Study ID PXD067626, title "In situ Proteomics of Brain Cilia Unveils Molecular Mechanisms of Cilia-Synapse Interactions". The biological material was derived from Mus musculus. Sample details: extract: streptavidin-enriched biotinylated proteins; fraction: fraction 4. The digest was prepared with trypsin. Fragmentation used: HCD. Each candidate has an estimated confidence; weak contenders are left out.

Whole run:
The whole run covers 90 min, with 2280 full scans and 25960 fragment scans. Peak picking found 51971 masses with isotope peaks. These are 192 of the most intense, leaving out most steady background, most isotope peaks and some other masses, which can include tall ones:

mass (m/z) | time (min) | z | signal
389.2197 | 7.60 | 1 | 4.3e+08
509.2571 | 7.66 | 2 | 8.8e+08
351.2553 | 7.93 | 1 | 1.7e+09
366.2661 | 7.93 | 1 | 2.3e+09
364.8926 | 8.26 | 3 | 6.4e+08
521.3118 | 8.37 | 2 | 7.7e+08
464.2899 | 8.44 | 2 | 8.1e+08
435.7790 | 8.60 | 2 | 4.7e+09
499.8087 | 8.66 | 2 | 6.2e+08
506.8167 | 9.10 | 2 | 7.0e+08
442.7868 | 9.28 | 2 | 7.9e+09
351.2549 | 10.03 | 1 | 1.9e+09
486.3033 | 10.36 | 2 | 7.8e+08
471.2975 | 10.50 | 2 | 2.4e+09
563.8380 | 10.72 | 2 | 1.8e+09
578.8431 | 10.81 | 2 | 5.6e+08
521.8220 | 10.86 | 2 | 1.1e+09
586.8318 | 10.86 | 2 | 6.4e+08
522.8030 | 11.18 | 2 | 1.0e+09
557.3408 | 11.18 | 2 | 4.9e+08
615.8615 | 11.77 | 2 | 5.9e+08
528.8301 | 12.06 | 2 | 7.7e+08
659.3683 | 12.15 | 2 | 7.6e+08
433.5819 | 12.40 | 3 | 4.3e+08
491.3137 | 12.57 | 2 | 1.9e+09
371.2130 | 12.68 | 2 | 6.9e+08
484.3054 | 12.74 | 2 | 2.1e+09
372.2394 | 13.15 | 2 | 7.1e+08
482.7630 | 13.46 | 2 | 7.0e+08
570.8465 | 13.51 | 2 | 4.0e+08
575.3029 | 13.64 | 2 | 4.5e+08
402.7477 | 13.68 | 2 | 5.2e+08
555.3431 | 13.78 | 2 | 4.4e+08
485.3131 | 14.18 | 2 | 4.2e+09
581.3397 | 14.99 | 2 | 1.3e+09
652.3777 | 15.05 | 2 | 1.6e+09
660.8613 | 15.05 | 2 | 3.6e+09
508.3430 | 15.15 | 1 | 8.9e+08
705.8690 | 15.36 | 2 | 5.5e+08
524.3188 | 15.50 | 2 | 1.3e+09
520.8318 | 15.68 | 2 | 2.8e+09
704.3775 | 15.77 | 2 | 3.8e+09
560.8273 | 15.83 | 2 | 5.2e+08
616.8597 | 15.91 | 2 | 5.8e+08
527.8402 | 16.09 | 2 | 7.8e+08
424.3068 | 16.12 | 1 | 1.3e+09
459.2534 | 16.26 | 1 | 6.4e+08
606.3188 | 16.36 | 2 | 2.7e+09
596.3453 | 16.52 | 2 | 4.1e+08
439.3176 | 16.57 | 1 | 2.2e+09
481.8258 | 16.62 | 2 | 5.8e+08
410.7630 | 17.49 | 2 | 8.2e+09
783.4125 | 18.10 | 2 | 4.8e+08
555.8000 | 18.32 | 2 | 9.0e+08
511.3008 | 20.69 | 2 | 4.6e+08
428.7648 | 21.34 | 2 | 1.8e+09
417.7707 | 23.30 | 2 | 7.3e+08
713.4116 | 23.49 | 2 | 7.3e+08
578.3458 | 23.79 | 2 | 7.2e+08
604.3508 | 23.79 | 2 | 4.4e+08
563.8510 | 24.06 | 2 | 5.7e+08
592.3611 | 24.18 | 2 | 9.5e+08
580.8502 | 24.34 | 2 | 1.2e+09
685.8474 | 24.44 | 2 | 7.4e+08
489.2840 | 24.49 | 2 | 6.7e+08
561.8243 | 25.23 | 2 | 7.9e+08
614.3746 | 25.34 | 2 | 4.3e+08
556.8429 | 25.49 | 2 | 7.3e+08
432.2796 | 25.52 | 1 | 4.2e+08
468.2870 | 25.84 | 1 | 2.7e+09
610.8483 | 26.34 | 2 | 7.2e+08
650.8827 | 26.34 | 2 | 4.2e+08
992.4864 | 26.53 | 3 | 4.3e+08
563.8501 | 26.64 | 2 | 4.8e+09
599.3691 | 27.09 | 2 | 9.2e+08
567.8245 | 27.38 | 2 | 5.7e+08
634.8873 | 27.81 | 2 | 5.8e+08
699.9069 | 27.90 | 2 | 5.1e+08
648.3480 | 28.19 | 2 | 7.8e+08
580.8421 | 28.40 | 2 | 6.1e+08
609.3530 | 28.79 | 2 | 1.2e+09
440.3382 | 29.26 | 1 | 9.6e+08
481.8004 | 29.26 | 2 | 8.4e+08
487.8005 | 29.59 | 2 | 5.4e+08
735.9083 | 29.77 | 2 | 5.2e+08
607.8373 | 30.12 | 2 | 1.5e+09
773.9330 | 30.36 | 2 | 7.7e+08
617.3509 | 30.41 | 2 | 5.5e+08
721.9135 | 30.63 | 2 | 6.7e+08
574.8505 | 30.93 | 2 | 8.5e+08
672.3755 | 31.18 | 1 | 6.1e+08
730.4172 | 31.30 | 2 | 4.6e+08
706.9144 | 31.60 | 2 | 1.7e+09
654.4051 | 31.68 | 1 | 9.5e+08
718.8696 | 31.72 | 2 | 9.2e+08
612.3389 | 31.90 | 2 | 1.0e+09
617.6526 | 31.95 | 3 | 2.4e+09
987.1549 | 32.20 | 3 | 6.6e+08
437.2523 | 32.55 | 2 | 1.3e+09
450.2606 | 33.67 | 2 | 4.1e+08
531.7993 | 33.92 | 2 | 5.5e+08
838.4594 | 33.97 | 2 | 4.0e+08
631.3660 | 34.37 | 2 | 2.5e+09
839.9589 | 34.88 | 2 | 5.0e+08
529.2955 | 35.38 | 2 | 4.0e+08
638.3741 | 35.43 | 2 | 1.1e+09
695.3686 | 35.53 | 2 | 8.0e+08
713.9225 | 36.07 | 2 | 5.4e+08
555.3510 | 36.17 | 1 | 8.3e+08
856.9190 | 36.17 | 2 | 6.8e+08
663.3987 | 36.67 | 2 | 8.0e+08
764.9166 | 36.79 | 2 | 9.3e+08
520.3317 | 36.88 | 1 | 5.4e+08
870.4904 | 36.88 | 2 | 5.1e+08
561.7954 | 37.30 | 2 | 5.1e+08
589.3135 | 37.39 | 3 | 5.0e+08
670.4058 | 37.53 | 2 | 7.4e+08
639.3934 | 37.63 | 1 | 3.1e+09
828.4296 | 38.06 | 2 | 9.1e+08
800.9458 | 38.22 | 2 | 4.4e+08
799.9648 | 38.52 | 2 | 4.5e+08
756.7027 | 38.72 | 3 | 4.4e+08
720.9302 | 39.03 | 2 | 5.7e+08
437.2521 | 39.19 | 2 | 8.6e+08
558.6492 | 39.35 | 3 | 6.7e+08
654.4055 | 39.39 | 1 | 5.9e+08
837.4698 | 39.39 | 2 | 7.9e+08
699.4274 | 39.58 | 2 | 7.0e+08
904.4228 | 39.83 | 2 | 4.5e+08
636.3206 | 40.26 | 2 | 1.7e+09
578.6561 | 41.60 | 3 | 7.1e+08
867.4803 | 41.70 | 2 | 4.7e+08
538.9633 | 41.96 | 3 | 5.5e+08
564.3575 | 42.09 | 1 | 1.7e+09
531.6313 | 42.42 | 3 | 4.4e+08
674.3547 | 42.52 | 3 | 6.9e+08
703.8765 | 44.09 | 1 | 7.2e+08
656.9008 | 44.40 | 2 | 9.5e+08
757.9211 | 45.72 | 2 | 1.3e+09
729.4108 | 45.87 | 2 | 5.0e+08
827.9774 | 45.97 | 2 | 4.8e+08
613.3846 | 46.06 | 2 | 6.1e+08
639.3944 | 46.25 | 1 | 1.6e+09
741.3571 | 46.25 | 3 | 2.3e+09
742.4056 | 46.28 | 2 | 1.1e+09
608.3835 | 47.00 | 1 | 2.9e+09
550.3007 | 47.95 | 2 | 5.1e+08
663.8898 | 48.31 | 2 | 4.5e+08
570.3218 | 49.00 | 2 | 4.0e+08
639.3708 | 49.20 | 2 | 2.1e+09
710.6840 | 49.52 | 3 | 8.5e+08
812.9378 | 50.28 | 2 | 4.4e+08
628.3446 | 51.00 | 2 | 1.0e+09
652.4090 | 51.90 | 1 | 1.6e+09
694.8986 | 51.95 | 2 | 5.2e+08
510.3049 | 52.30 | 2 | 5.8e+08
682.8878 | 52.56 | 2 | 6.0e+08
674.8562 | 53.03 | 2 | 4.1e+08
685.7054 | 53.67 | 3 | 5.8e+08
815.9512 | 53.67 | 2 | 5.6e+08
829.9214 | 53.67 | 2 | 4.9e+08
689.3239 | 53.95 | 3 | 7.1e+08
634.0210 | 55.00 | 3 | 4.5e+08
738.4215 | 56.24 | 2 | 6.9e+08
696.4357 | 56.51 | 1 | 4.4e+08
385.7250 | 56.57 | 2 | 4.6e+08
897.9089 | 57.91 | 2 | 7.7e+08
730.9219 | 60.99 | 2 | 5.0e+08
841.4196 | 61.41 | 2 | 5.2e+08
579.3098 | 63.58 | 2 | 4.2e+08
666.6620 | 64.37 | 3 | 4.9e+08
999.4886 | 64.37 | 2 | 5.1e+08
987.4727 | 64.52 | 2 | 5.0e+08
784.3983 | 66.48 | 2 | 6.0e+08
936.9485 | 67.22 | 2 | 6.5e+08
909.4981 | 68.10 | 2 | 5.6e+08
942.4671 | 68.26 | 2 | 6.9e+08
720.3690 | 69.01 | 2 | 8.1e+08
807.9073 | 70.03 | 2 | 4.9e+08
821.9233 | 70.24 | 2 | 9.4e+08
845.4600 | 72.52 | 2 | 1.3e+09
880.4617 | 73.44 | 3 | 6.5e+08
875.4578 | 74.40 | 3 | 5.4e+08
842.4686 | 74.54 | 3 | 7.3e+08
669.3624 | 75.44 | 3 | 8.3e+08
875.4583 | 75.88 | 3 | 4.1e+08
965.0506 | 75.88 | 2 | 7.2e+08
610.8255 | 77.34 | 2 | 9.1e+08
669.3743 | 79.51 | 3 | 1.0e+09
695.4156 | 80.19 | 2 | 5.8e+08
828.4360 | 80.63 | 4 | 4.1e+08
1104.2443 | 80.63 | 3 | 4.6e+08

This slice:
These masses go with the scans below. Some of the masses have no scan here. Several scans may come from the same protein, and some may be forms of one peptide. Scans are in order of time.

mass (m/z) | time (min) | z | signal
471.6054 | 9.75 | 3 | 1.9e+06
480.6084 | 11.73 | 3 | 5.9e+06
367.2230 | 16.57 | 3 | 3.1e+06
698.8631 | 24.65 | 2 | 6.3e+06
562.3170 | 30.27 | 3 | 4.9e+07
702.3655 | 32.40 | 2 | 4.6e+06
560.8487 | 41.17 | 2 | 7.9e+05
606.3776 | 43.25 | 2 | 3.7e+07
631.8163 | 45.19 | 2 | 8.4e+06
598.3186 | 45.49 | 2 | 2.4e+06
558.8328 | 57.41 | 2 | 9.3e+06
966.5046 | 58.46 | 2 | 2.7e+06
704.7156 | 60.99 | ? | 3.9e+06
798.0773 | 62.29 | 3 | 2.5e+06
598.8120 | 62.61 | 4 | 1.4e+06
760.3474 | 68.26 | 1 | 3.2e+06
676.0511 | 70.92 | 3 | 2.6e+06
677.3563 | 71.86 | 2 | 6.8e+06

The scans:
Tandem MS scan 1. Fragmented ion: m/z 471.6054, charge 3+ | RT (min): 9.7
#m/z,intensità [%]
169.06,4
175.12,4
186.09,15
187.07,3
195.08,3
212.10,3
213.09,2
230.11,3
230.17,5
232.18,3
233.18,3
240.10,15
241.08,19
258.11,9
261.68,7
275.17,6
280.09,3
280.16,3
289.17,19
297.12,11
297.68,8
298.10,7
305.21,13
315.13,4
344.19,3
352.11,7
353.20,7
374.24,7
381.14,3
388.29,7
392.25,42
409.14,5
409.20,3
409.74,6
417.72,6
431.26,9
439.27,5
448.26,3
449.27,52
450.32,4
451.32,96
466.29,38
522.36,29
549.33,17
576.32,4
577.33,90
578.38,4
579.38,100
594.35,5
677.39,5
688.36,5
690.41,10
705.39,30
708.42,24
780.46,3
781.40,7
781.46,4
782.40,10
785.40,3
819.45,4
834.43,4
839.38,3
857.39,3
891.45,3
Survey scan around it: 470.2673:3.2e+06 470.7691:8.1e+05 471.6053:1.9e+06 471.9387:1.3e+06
Annotation:
ion	m/z
y1	451.32
y2	522.36
y2^2	261.68
y3	579.38
y4	708.42
b1	392.25
b2	449.27
b3	577.33
b4	705.39
b5	834.43
b6	891.45
y4-H2O	690.41
y5-NH3	819.45
y5-H2O^2	409.74
b2-H2O	431.26
b4-NH3	688.36
a3	549.33
a4	677.39
EG-H2O internal	169.06
GQ internal	186.09
EG internal	187.07
QE-CO internal	230.11
QE-H2O internal	240.10
QE internal	258.11
QEG-H2O internal	297.12
QEG internal	315.13
cleaved tag	305.21
Suggested sequence: [+304.2071]-SGQQEGAK[+304.2071] (confidence 0.99)
Source protein: Aldehyde dehydrogenase, mitochondrial (Aldh2, P47738)

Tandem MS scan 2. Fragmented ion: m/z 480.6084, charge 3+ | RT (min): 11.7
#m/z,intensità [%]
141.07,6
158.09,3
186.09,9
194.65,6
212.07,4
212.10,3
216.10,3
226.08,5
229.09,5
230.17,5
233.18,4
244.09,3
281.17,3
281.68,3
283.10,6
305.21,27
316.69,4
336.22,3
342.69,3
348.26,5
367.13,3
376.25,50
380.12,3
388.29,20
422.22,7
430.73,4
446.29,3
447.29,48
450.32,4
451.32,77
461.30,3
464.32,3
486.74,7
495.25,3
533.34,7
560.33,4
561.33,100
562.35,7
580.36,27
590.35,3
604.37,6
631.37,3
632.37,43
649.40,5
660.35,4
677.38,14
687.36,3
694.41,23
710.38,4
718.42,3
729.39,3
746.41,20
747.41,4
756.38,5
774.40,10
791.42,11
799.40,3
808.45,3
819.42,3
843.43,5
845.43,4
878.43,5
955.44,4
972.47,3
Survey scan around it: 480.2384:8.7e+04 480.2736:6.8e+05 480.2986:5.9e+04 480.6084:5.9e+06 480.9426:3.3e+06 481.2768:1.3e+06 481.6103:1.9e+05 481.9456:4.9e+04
Annotation:
ion	m/z
y1	451.32
y2	580.36
y3	694.41
y4	808.45
b1	376.25
b2	447.29
b3	561.33
b4	632.37
b5	746.41
y2-H2O	562.35
y2-H2O^2	281.68
y3-NH3	677.38
y4-NH3	791.42
b5-NH3	729.39
b6-NH3	843.43
b7-NH3	972.47
a1	348.26
a3	533.34
a4	604.37
a5	718.42
AN-CO internal	158.09
AN internal	186.09
NE-CO internal	216.10
NE-H2O internal	226.08
NN internal	229.09
NE internal	244.09
cleaved tag	305.21
Suggested sequence: [+304.2071]-AANANNEK[+304.2071] (confidence 0.99)
Source protein: Gamma-aminobutyric acid receptor subunit beta-2 (Gabrb2, P63137)

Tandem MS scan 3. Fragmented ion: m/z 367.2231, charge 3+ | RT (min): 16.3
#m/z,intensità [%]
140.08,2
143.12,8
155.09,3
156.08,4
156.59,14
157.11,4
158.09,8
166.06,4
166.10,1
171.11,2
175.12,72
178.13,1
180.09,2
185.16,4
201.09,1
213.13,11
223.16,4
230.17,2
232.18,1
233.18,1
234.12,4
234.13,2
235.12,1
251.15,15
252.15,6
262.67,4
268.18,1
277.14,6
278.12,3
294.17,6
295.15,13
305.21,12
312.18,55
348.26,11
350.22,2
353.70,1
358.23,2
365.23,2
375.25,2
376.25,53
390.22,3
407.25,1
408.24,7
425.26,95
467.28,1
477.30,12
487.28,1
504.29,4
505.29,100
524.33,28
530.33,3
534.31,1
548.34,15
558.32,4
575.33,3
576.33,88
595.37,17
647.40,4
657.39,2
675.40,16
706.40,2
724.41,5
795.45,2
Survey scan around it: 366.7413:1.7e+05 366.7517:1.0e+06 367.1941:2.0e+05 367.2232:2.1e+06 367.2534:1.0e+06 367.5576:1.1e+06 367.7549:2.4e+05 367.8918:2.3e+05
Annotation:
ion	m/z
y1	175.12
y2	312.18
y2^2	156.59
y3	425.26
y3^2	213.13
y4	524.33
y4^2	262.67
y5	595.37
y6	724.41
b1	376.25
b2	505.29
b3	576.33
b4	675.40
y1-H2O	157.11
y1-NH3	158.09
y2-H2O	294.17
y2-NH3	295.15
y3-H2O	407.25
y3-NH3	408.24
y6-H2O	706.40
y6-H2O^2	353.70
b2-H2O	487.28
b3-H2O	558.32
b4-H2O	657.39
a1	348.26
a2	477.30
a3	548.34
a4	647.40
AV-CO internal	143.12
AV internal	171.11
EA internal	201.09
LH-CO internal	223.16
LH internal	251.15
VLH internal	350.22
cleaved tag	305.21
Suggested sequence: [+304.2071]-AEAVLHR (confidence 0.99)
Source protein: Ubiquitin-like modifier-activating enzyme 6 (Uba6, Q8C7R4)

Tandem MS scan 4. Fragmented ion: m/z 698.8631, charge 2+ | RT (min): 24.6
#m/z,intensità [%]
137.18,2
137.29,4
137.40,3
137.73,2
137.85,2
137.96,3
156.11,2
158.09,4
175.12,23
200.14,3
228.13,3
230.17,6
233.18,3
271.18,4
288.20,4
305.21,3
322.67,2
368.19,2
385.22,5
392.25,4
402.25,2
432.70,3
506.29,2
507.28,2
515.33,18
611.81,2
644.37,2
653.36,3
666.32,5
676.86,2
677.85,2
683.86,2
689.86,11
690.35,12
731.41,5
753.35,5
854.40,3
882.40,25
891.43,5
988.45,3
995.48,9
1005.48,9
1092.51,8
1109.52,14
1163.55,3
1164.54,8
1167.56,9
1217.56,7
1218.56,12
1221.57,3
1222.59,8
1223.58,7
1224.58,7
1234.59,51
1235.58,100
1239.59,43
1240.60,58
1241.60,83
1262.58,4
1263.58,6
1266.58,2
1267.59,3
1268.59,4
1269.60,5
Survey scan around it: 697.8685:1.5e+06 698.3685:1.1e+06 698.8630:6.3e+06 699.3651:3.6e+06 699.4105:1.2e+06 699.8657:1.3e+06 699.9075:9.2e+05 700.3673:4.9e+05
Annotation:
ion	m/z
y1	175.12
y2	288.20
y3	402.25
y4	515.33
y5	644.37
y6	731.41
y7	891.43
y8	1005.48
b1	392.25
b2	506.29
b3	666.32
b4	753.35
b5	882.40
b6	995.48
b7	1109.52
y1-NH3	158.09
y2-NH3	271.18
y3-NH3	385.22
y8-NH3	988.45
a5	854.40
precursor-H2O^2	689.86
precursor-NH3^2	690.35
cleaved tag	305.21
Suggested sequence: [+304.2071]-SNC[+57.0215]SELNLR (confidence 0.99)
Source protein: Tomoregulin-1 (Tmeff1, Q6PFE7)

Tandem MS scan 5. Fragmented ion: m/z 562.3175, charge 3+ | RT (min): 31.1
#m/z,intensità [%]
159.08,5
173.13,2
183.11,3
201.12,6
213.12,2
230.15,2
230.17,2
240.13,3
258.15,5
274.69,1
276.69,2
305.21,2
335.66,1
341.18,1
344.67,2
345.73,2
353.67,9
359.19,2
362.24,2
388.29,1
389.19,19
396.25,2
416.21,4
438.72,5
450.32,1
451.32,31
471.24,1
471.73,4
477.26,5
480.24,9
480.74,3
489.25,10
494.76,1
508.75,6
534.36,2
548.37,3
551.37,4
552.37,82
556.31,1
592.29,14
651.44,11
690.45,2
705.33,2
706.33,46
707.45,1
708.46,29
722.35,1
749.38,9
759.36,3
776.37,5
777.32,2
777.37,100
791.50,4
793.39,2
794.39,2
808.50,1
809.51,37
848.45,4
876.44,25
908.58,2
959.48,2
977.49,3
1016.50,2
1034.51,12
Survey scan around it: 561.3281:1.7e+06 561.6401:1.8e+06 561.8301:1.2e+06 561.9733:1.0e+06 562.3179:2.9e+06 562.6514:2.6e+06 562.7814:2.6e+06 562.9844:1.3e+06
Annotation:
ion	m/z
y1	451.32
y2	552.37
y2^2	276.69
y3	651.44
y4	708.46
y5	809.51
y6	908.58
b1	362.24
b2	477.26
b3	592.29
b4	706.33
b5	777.37
b6	876.44
b7	977.49
b8	1034.51
y2-H2O	534.36
y4-H2O	690.45
y4-H2O^2	345.73
y5-H2O	791.50
y5-H2O^2	396.25
b5-H2O	759.36
b7-H2O	959.48
b8-H2O	1016.50
a5	749.38
a6	848.45
precursor-H2O^3	556.31
TG internal	159.08
VT-CO internal	173.13
VT-H2O internal	183.11
VT internal	201.12
VTG-H2O internal	240.13
VTG internal	258.15
TGVT internal	359.19
cleaved tag	305.21
Suggested sequence: [+304.2071]-GDDNAVTGVTK[+304.2071] (confidence 0.99)
Source protein: Gamma-aminobutyric acid receptor subunit beta-2 (Gabrb2, P63137)

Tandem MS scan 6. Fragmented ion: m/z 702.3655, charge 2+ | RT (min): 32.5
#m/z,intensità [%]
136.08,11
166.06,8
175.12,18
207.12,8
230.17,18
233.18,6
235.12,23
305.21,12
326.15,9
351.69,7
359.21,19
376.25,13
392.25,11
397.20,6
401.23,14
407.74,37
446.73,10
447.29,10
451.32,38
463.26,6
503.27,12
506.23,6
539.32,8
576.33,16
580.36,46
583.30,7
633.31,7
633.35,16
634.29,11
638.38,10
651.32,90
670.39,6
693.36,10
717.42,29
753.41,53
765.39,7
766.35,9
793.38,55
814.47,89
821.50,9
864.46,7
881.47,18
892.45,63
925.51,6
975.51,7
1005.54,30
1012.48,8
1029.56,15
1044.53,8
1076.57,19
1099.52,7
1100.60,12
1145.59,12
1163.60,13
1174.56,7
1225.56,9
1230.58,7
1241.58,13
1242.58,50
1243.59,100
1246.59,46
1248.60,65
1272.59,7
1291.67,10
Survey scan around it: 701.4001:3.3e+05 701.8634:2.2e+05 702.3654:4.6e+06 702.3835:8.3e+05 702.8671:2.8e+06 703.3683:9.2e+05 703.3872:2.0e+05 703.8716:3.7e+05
Annotation:
ion	m/z
y1	175.12
y5	651.32
y6	766.35
y8	1012.48
b1	392.25
b2	539.32
b3	638.38
b4	753.41
b5	881.47
b6	1044.53
y4-NH3	506.23
y5-NH3	634.29
precursor-H2O^2	693.36
imm(Y)	136.08
cleaved tag	305.21
Suggested sequence: [+304.2071]-SFVDQYGQR (confidence 0.99)
Source protein: Calbindin (Calb1, P12658)

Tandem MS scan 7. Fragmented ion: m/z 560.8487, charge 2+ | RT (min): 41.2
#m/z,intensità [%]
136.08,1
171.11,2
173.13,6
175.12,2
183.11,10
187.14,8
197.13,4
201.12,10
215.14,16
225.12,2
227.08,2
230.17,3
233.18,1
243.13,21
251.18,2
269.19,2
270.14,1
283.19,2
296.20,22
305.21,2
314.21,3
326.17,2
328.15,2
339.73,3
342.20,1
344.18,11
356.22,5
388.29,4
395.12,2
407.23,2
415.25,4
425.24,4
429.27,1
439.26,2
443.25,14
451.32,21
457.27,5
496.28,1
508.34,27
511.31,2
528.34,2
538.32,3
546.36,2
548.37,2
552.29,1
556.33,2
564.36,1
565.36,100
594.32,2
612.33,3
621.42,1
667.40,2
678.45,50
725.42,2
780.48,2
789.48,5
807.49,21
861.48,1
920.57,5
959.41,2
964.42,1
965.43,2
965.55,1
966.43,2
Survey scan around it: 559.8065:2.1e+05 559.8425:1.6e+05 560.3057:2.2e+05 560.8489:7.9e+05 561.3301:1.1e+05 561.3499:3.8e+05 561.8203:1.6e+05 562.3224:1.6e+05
Annotation:
ion	m/z
y1	451.32
y2	508.34
y3	565.36
y4	678.45
y4^2	339.73
y5	807.49
y6	920.57
y7^2	511.31
b2	201.12
b3	314.21
b4	443.25
b5	556.33
y5-H2O	789.48
b2-H2O	183.11
b3-H2O	296.20
b4-H2O	425.24
b5-H2O	538.32
a2	173.13
a4	415.25
a5	528.34
LG internal	171.11
TL-CO internal	187.14
TL-H2O internal	197.13
TL internal	215.14
LE-H2O internal	225.12
LE internal	243.13
TLE-H2O internal	326.17
TLE internal	344.18
LEL internal	356.22
TLEL internal	457.27
cleaved tag	305.21
Suggested sequence: VTLELGGK[+304.2071] (confidence 0.99)
Source protein: Aldehyde dehydrogenase, mitochondrial (Aldh2, P47738) (or a close relative)

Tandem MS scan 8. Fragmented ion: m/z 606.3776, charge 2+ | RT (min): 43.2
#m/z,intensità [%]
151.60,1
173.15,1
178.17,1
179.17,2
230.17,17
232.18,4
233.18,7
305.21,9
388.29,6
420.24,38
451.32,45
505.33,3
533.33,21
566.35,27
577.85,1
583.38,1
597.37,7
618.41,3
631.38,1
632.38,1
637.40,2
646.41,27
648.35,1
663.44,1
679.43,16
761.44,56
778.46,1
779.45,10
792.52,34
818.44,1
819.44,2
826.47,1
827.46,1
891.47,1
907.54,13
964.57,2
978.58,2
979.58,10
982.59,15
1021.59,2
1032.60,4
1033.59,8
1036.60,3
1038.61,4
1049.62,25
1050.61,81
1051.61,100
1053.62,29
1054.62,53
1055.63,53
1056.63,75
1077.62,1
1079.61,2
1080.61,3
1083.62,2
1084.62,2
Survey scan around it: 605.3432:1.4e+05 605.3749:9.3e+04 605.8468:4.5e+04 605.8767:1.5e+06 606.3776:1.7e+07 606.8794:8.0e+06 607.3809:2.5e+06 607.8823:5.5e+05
Annotation: none
Suggested sequence: unknown

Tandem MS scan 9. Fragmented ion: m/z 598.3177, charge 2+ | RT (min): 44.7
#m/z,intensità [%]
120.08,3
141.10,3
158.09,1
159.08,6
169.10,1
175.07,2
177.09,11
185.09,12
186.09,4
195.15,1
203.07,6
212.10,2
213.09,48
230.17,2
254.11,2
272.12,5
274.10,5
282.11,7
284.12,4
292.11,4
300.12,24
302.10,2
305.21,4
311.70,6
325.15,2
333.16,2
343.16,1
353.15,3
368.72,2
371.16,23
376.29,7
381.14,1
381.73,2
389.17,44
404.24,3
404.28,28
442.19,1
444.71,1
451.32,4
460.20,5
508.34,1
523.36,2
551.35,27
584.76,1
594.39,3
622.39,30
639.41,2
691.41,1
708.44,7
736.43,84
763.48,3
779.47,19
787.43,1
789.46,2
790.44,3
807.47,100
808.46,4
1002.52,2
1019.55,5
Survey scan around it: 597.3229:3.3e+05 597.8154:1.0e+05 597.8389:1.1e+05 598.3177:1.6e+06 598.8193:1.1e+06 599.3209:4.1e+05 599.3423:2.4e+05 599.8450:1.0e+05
Annotation:
ion	m/z
y2	177.09
y3	292.11
y4	389.17
y5	460.20
b1	404.28
b2	551.35
b3	622.39
b4	736.43
b5	807.47
b7	1019.55
y2-H2O	159.08
y3-H2O	274.10
y4-H2O	371.16
y5-H2O	442.19
b5-H2O	789.46
b5-NH3	790.44
b7-NH3	1002.52
a1	376.29
a2	523.36
a3	594.39
a4	708.44
a5	779.47
AP-CO internal	141.10
AN-CO internal	158.09
AP internal	169.10
DS-CO internal	175.07
PD-CO internal	185.09
AN internal	186.09
DS internal	203.07
PD internal	213.09
PDS-H2O internal	282.11
APD internal	284.12
PDS internal	300.12
FAN internal	333.16
imm(F)	120.08
cleaved tag	305.21
Suggested sequence: [+304.2071]-VFANAPDSA (confidence 0.99)
Source protein: ATP-dependent 6-phosphofructokinase, liver type (Pfkl, P12382)

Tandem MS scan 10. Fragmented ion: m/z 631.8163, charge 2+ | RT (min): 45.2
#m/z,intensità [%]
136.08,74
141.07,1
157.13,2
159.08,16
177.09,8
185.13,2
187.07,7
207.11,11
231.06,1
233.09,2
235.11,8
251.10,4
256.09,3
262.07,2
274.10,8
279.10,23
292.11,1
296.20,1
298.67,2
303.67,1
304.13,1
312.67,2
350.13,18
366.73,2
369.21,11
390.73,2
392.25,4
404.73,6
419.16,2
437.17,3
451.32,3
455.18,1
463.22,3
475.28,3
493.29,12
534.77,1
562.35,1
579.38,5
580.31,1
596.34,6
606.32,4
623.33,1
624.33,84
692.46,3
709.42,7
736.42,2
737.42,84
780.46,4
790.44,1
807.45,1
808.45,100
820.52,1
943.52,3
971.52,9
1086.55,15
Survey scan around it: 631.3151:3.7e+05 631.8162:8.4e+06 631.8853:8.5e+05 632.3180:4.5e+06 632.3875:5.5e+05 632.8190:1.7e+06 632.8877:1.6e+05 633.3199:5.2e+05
Annotation:
ion	m/z
y2	177.09
y3	292.11
y4	455.18
b1	392.25
b2	493.29
b3	624.33
b4	737.42
b5	808.45
b6	971.52
b7	1086.55
y2-H2O	159.08
y3-H2O	274.10
y4-H2O	437.17
b2-H2O	475.28
b3-H2O	606.32
b5-H2O	790.44
a3	596.34
a4	709.42
a5	780.46
a6	943.52
LA-CO internal	157.13
LA internal	185.13
DA internal	187.07
AY-CO internal	207.11
AY internal	235.11
YD-CO internal	251.10
YD internal	279.10
AYD internal	350.13
LAYD internal	463.22
imm(Y)	136.08
Suggested sequence: [+304.2071]-STMLAYDAS (confidence 0.99)
Source protein: Gamma-aminobutyric acid receptor subunit beta-2 (Gabrb2, P63137)

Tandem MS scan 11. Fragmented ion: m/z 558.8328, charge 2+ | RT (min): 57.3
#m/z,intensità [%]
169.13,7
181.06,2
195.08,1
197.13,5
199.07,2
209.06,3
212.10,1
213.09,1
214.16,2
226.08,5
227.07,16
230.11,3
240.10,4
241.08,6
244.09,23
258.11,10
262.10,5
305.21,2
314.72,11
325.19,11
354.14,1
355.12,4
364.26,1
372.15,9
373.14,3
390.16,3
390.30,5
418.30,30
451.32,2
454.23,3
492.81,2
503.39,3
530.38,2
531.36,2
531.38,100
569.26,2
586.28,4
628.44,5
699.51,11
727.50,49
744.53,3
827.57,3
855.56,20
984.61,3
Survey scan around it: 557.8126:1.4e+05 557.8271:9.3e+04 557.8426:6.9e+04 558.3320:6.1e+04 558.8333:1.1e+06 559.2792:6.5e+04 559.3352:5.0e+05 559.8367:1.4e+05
Annotation:
ion	m/z
y2	262.10
y3	390.16
y5	586.28
b1	418.30
b2	531.38
b3	628.44
b4	727.50
b5	855.56
b6	984.61
y2-H2O	244.09
y3-H2O	372.15
y3-NH3	373.14
y5-NH3	569.26
a1	390.30
a2	503.39
a4	699.51
a5	827.57
PV-CO internal	169.13
PV internal	197.13
QE-CO internal	230.11
QE-H2O internal	240.10
QE internal	258.11
PVQ internal	325.19
PVQE internal	454.23
cleaved tag	305.21
Suggested sequence: [+304.2071]-LLPVQEN (confidence 0.99)
Source protein: Calbindin (Calb1, P12658) (or a close relative)

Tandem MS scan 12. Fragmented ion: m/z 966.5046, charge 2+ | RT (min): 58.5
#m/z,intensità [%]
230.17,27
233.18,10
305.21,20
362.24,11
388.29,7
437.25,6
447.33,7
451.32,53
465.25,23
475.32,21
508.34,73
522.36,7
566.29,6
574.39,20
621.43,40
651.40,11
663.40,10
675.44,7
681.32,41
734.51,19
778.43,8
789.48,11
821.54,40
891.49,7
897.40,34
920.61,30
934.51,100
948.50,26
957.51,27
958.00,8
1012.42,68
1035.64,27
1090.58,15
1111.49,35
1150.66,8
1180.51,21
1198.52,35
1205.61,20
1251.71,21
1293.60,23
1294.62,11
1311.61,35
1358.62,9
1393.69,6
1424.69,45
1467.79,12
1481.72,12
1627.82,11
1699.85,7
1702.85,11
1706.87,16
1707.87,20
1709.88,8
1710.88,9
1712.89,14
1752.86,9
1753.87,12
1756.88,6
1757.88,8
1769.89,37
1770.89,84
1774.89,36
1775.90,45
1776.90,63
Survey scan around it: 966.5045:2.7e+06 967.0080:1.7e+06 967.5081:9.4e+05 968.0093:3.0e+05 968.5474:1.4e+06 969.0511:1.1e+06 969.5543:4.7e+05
Annotation:
ion	m/z
y1	451.32
y2	508.34
y3	621.43
y4	734.51
y5	821.54
y6	920.61
y7	1035.64
y8	1150.66
y9	1251.71
y11	1467.79
b1	465.25
b2	566.29
b3	681.32
b5	897.40
b6	1012.42
b7	1111.49
b8	1198.52
b9	1311.61
b10	1424.69
b11	1481.72
b8-H2O	1180.51
b9-H2O	1293.60
a1	437.25
precursor-H2O^2	957.51
precursor-NH3^2	958.00
cleaved tag	305.21
Suggested sequence: [+304.2071]-C[+57.0215]TDTDDVSLLGK[+304.2071] (confidence 0.90)
Source protein: Tomoregulin-1 (Tmeff1, Q6PFE7)

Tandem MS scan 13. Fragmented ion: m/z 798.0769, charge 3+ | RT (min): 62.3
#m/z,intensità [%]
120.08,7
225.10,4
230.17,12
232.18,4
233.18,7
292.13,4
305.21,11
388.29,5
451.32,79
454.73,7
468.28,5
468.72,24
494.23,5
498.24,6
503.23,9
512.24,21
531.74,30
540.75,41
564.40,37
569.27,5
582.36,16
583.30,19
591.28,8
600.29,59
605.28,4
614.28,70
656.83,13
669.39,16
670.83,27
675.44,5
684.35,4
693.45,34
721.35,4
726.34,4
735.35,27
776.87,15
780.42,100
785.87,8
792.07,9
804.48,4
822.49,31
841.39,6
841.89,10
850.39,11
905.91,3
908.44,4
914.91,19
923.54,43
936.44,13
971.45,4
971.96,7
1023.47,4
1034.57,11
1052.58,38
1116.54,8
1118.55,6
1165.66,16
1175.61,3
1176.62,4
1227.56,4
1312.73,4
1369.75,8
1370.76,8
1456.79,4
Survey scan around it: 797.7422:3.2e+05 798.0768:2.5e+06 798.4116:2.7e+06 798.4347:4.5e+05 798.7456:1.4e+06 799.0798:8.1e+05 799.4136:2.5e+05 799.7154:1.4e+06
Annotation:
ion	m/z
y1	451.32
y2	564.40
y3	693.45
y4	822.49
y5	923.54
y6	1052.58
y7	1165.66
y8	1312.73
y9	1369.75
y10	1456.79
b1	468.28
b2	583.30
b3	684.35
b5	936.44
b5^2	468.72
b6	1023.47
b6^2	512.24
b7^2	540.75
b8	1227.56
b8^2	614.28
b9^2	670.83
b10^2	735.35
b11^2	785.87
b12^2	850.39
b13^2	914.91
b14^2	971.45
y3-H2O	675.44
y4-H2O	804.48
y6-H2O	1034.57
b6-H2O^2	503.23
b7-H2O^2	531.74
b8-H2O^2	605.28
b10-H2O^2	726.34
b11-H2O^2	776.87
b12-H2O^2	841.39
b13-H2O^2	905.91
a5	908.44
precursor-H2O^3	792.07
HS internal	225.10
SGF internal	292.13
imm(F)	120.08
cleaved tag	305.21
b12-H2O^2 13C	841.89
b14^2 13C	971.96
y9 13C	1370.76
Suggested sequence: [+304.2071]-YDTDHSGFIETEELK[+304.2071] (confidence 0.99)
Source protein: Calbindin (Calb1, P12658)

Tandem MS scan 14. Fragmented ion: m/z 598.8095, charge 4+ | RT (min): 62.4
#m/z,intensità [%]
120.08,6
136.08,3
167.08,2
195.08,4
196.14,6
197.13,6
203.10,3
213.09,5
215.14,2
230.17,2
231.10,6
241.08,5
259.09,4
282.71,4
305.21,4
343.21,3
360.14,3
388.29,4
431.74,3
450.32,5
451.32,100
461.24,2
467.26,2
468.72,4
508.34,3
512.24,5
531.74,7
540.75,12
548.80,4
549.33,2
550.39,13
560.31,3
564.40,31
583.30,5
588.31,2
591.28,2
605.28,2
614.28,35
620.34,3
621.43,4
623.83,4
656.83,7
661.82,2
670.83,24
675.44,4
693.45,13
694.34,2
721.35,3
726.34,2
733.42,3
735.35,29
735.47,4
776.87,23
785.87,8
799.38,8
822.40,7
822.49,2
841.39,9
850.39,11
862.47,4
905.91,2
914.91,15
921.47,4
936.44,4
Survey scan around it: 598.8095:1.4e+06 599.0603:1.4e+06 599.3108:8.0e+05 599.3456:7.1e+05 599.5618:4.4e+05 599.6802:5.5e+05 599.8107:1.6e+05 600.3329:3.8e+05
Same neutral mass as scan 13, in a different charge state and at about the same time. Shared peaks include scan 13's b10^2, b11^2, b12^2, b13^2, y1, y2, y3 and y4.
Annotation:
ion	m/z
y1	451.32
y2	564.40
y2^2	282.71
y3	693.45
y4	822.49
b2	583.30
b4	799.38
b5	936.44
b5^2	468.72
b6^2	512.24
b7^2	540.75
b8^2	614.28
b9^2	670.83
b10^2	735.35
b11^2	785.87
b12^2	850.39
b13^2	914.91
y3-H2O	675.44
b7-H2O^2	531.74
b8-H2O^2	605.28
b9-H2O^2	661.82
b10-H2O^2	726.34
b11-H2O^2	776.87
b12-H2O^2	841.39
b13-H2O^2	905.91
ET-CO internal	203.10
ET-H2O internal	213.09
ET internal	231.10
EE-H2O internal	241.08
EE internal	259.09
ETE internal	360.14
imm(F)	120.08
imm(Y)	136.08
cleaved tag	305.21
Suggested sequence: [+304.2071]-YDTDHSGFIETEELK[+304.2071] (confidence 0.99)
Source protein: Calbindin (Calb1, P12658)

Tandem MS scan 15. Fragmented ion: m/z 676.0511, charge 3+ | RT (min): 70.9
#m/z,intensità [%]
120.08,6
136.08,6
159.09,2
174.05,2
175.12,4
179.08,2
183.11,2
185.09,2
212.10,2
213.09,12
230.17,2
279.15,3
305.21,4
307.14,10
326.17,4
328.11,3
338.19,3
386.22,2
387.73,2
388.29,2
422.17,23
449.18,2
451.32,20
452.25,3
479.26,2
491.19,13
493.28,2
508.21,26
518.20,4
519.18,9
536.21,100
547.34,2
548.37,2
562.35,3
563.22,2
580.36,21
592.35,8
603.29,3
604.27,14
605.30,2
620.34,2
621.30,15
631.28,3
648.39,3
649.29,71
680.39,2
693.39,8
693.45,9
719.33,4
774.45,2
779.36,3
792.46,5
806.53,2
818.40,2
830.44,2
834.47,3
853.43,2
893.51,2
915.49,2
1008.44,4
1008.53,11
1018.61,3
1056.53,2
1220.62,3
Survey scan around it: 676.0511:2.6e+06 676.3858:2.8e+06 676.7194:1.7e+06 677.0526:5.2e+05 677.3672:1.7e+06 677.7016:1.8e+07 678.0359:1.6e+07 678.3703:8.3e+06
Annotation:
ion	m/z
y1	451.32
y2	580.36
y3	693.45
y4	806.53
y6	1018.61
b2	493.28
b3	592.35
b4	693.39
b5	792.46
b6	893.51
b7	1008.53
b9	1220.62
y2-H2O	562.35
b5-H2O	774.45
cleaved tag	305.21
Suggested sequence: [+304.2071]-GMVTVTDPDLIEK[+304.2071] (confidence 0.99)
Source protein: Ubiquitin-like modifier-activating enzyme 6 (Uba6, Q8C7R4)

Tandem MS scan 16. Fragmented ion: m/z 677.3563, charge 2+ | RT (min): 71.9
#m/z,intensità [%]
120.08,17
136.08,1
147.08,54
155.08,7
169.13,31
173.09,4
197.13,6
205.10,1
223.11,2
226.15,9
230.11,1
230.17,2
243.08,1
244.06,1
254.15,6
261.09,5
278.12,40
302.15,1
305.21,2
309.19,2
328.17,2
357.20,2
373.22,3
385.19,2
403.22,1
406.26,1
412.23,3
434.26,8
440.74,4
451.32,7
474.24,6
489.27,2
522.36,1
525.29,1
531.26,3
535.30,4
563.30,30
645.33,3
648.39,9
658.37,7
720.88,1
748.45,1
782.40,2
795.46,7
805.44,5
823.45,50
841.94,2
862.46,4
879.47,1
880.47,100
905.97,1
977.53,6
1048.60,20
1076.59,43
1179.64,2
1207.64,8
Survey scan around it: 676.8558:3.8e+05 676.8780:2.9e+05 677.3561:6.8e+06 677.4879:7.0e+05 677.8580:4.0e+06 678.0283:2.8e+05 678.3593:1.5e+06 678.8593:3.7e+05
Annotation:
ion	m/z
y1	147.08
y2	278.12
y4	474.24
y5	531.26
b1	434.26
b2	563.30
b4	823.45
b5	880.47
b6	977.53
b7	1076.59
b8	1207.64
y2-NH3	261.09
b3-H2O	658.37
b4-H2O	805.44
b5-H2O	862.46
a1	406.26
a2	535.30
a3	648.39
a4	795.46
a7	1048.60
a8	1179.64
GP internal	155.08
PV-CO internal	169.13
PV internal	197.13
FG internal	205.10
GPV internal	254.15
FGP internal	302.15
PVM internal	328.17
GPVM internal	385.19
imm(F)	120.08
cleaved tag	305.21
Suggested sequence: [+304.2071]-EEIFGPVMQ (confidence 0.99)
Source protein: Aldehyde dehydrogenase, mitochondrial (Aldh2, P47738)

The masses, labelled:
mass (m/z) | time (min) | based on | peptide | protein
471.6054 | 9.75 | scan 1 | [+304.2071]-SGQQEGAK[+304.2071] | Aldh2
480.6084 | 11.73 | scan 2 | [+304.2071]-AANANNEK[+304.2071] | Gabrb2
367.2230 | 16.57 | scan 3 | [+304.2071]-AEAVLHR | Uba6
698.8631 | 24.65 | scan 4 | [+304.2071]-SNC[+57.0215]SELNLR | Tmeff1
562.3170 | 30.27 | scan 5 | [+304.2071]-GDDNAVTGVTK[+304.2071] | Gabrb2
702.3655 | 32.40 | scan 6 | [+304.2071]-SFVDQYGQR | Calb1
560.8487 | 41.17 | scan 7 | VTLELGGK[+304.2071] | Aldh2 (or a close relative)
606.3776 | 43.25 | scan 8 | unknown | -
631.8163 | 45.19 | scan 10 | [+304.2071]-STMLAYDAS | Gabrb2
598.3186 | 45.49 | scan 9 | [+304.2071]-VFANAPDSA | Pfkl
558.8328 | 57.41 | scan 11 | [+304.2071]-LLPVQEN | Calb1 (or a close relative)
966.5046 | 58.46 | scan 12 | [+304.2071]-C[+57.0215]TDTDDVSLLGK[+304.2071] | Tmeff1
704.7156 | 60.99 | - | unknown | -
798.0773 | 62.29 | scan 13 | [+304.2071]-YDTDHSGFIETEELK[+304.2071] | Calb1
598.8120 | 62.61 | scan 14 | [+304.2071]-YDTDHSGFIETEELK[+304.2071] | Calb1
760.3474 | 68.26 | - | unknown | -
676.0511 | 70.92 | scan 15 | [+304.2071]-GMVTVTDPDLIEK[+304.2071] | Uba6
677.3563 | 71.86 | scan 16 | [+304.2071]-EEIFGPVMQ | Aldh2

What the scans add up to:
- Scans 1, 7 and 16: 3 peptides of Aldehyde dehydrogenase, mitochondrial (Aldh2, P47738). These scans cover residues 284-291, 378-385 and 417-425 of its 519 residues. 1 of the peptides could also come from a close relative.
- Scans 2, 5 and 10: 3 peptides of Gamma-aminobutyric acid receptor subunit beta-2 (Gabrb2, P63137). These scans cover residues 194-204, 345-352 and 429-437 of its 512 residues.
- Scans 3 and 15: 2 peptides of Ubiquitin-like modifier-activating enzyme 6 (Uba6, Q8C7R4). These scans cover residues 119-125 and 491-503 of its 1053 residues.
- Scans 4 and 12: 2 peptides of Tomoregulin-1 (Tmeff1, Q6PFE7). These scans cover residues 54-62 and 227-238 of its 372 residues.
- Scans 6, 11, 13 and 14: 3 peptides of Calbindin (Calb1, P12658). These scans cover residues 60-68, 110-124 and 170-176 of its 261 residues. 1 of the peptides could also come from a close relative.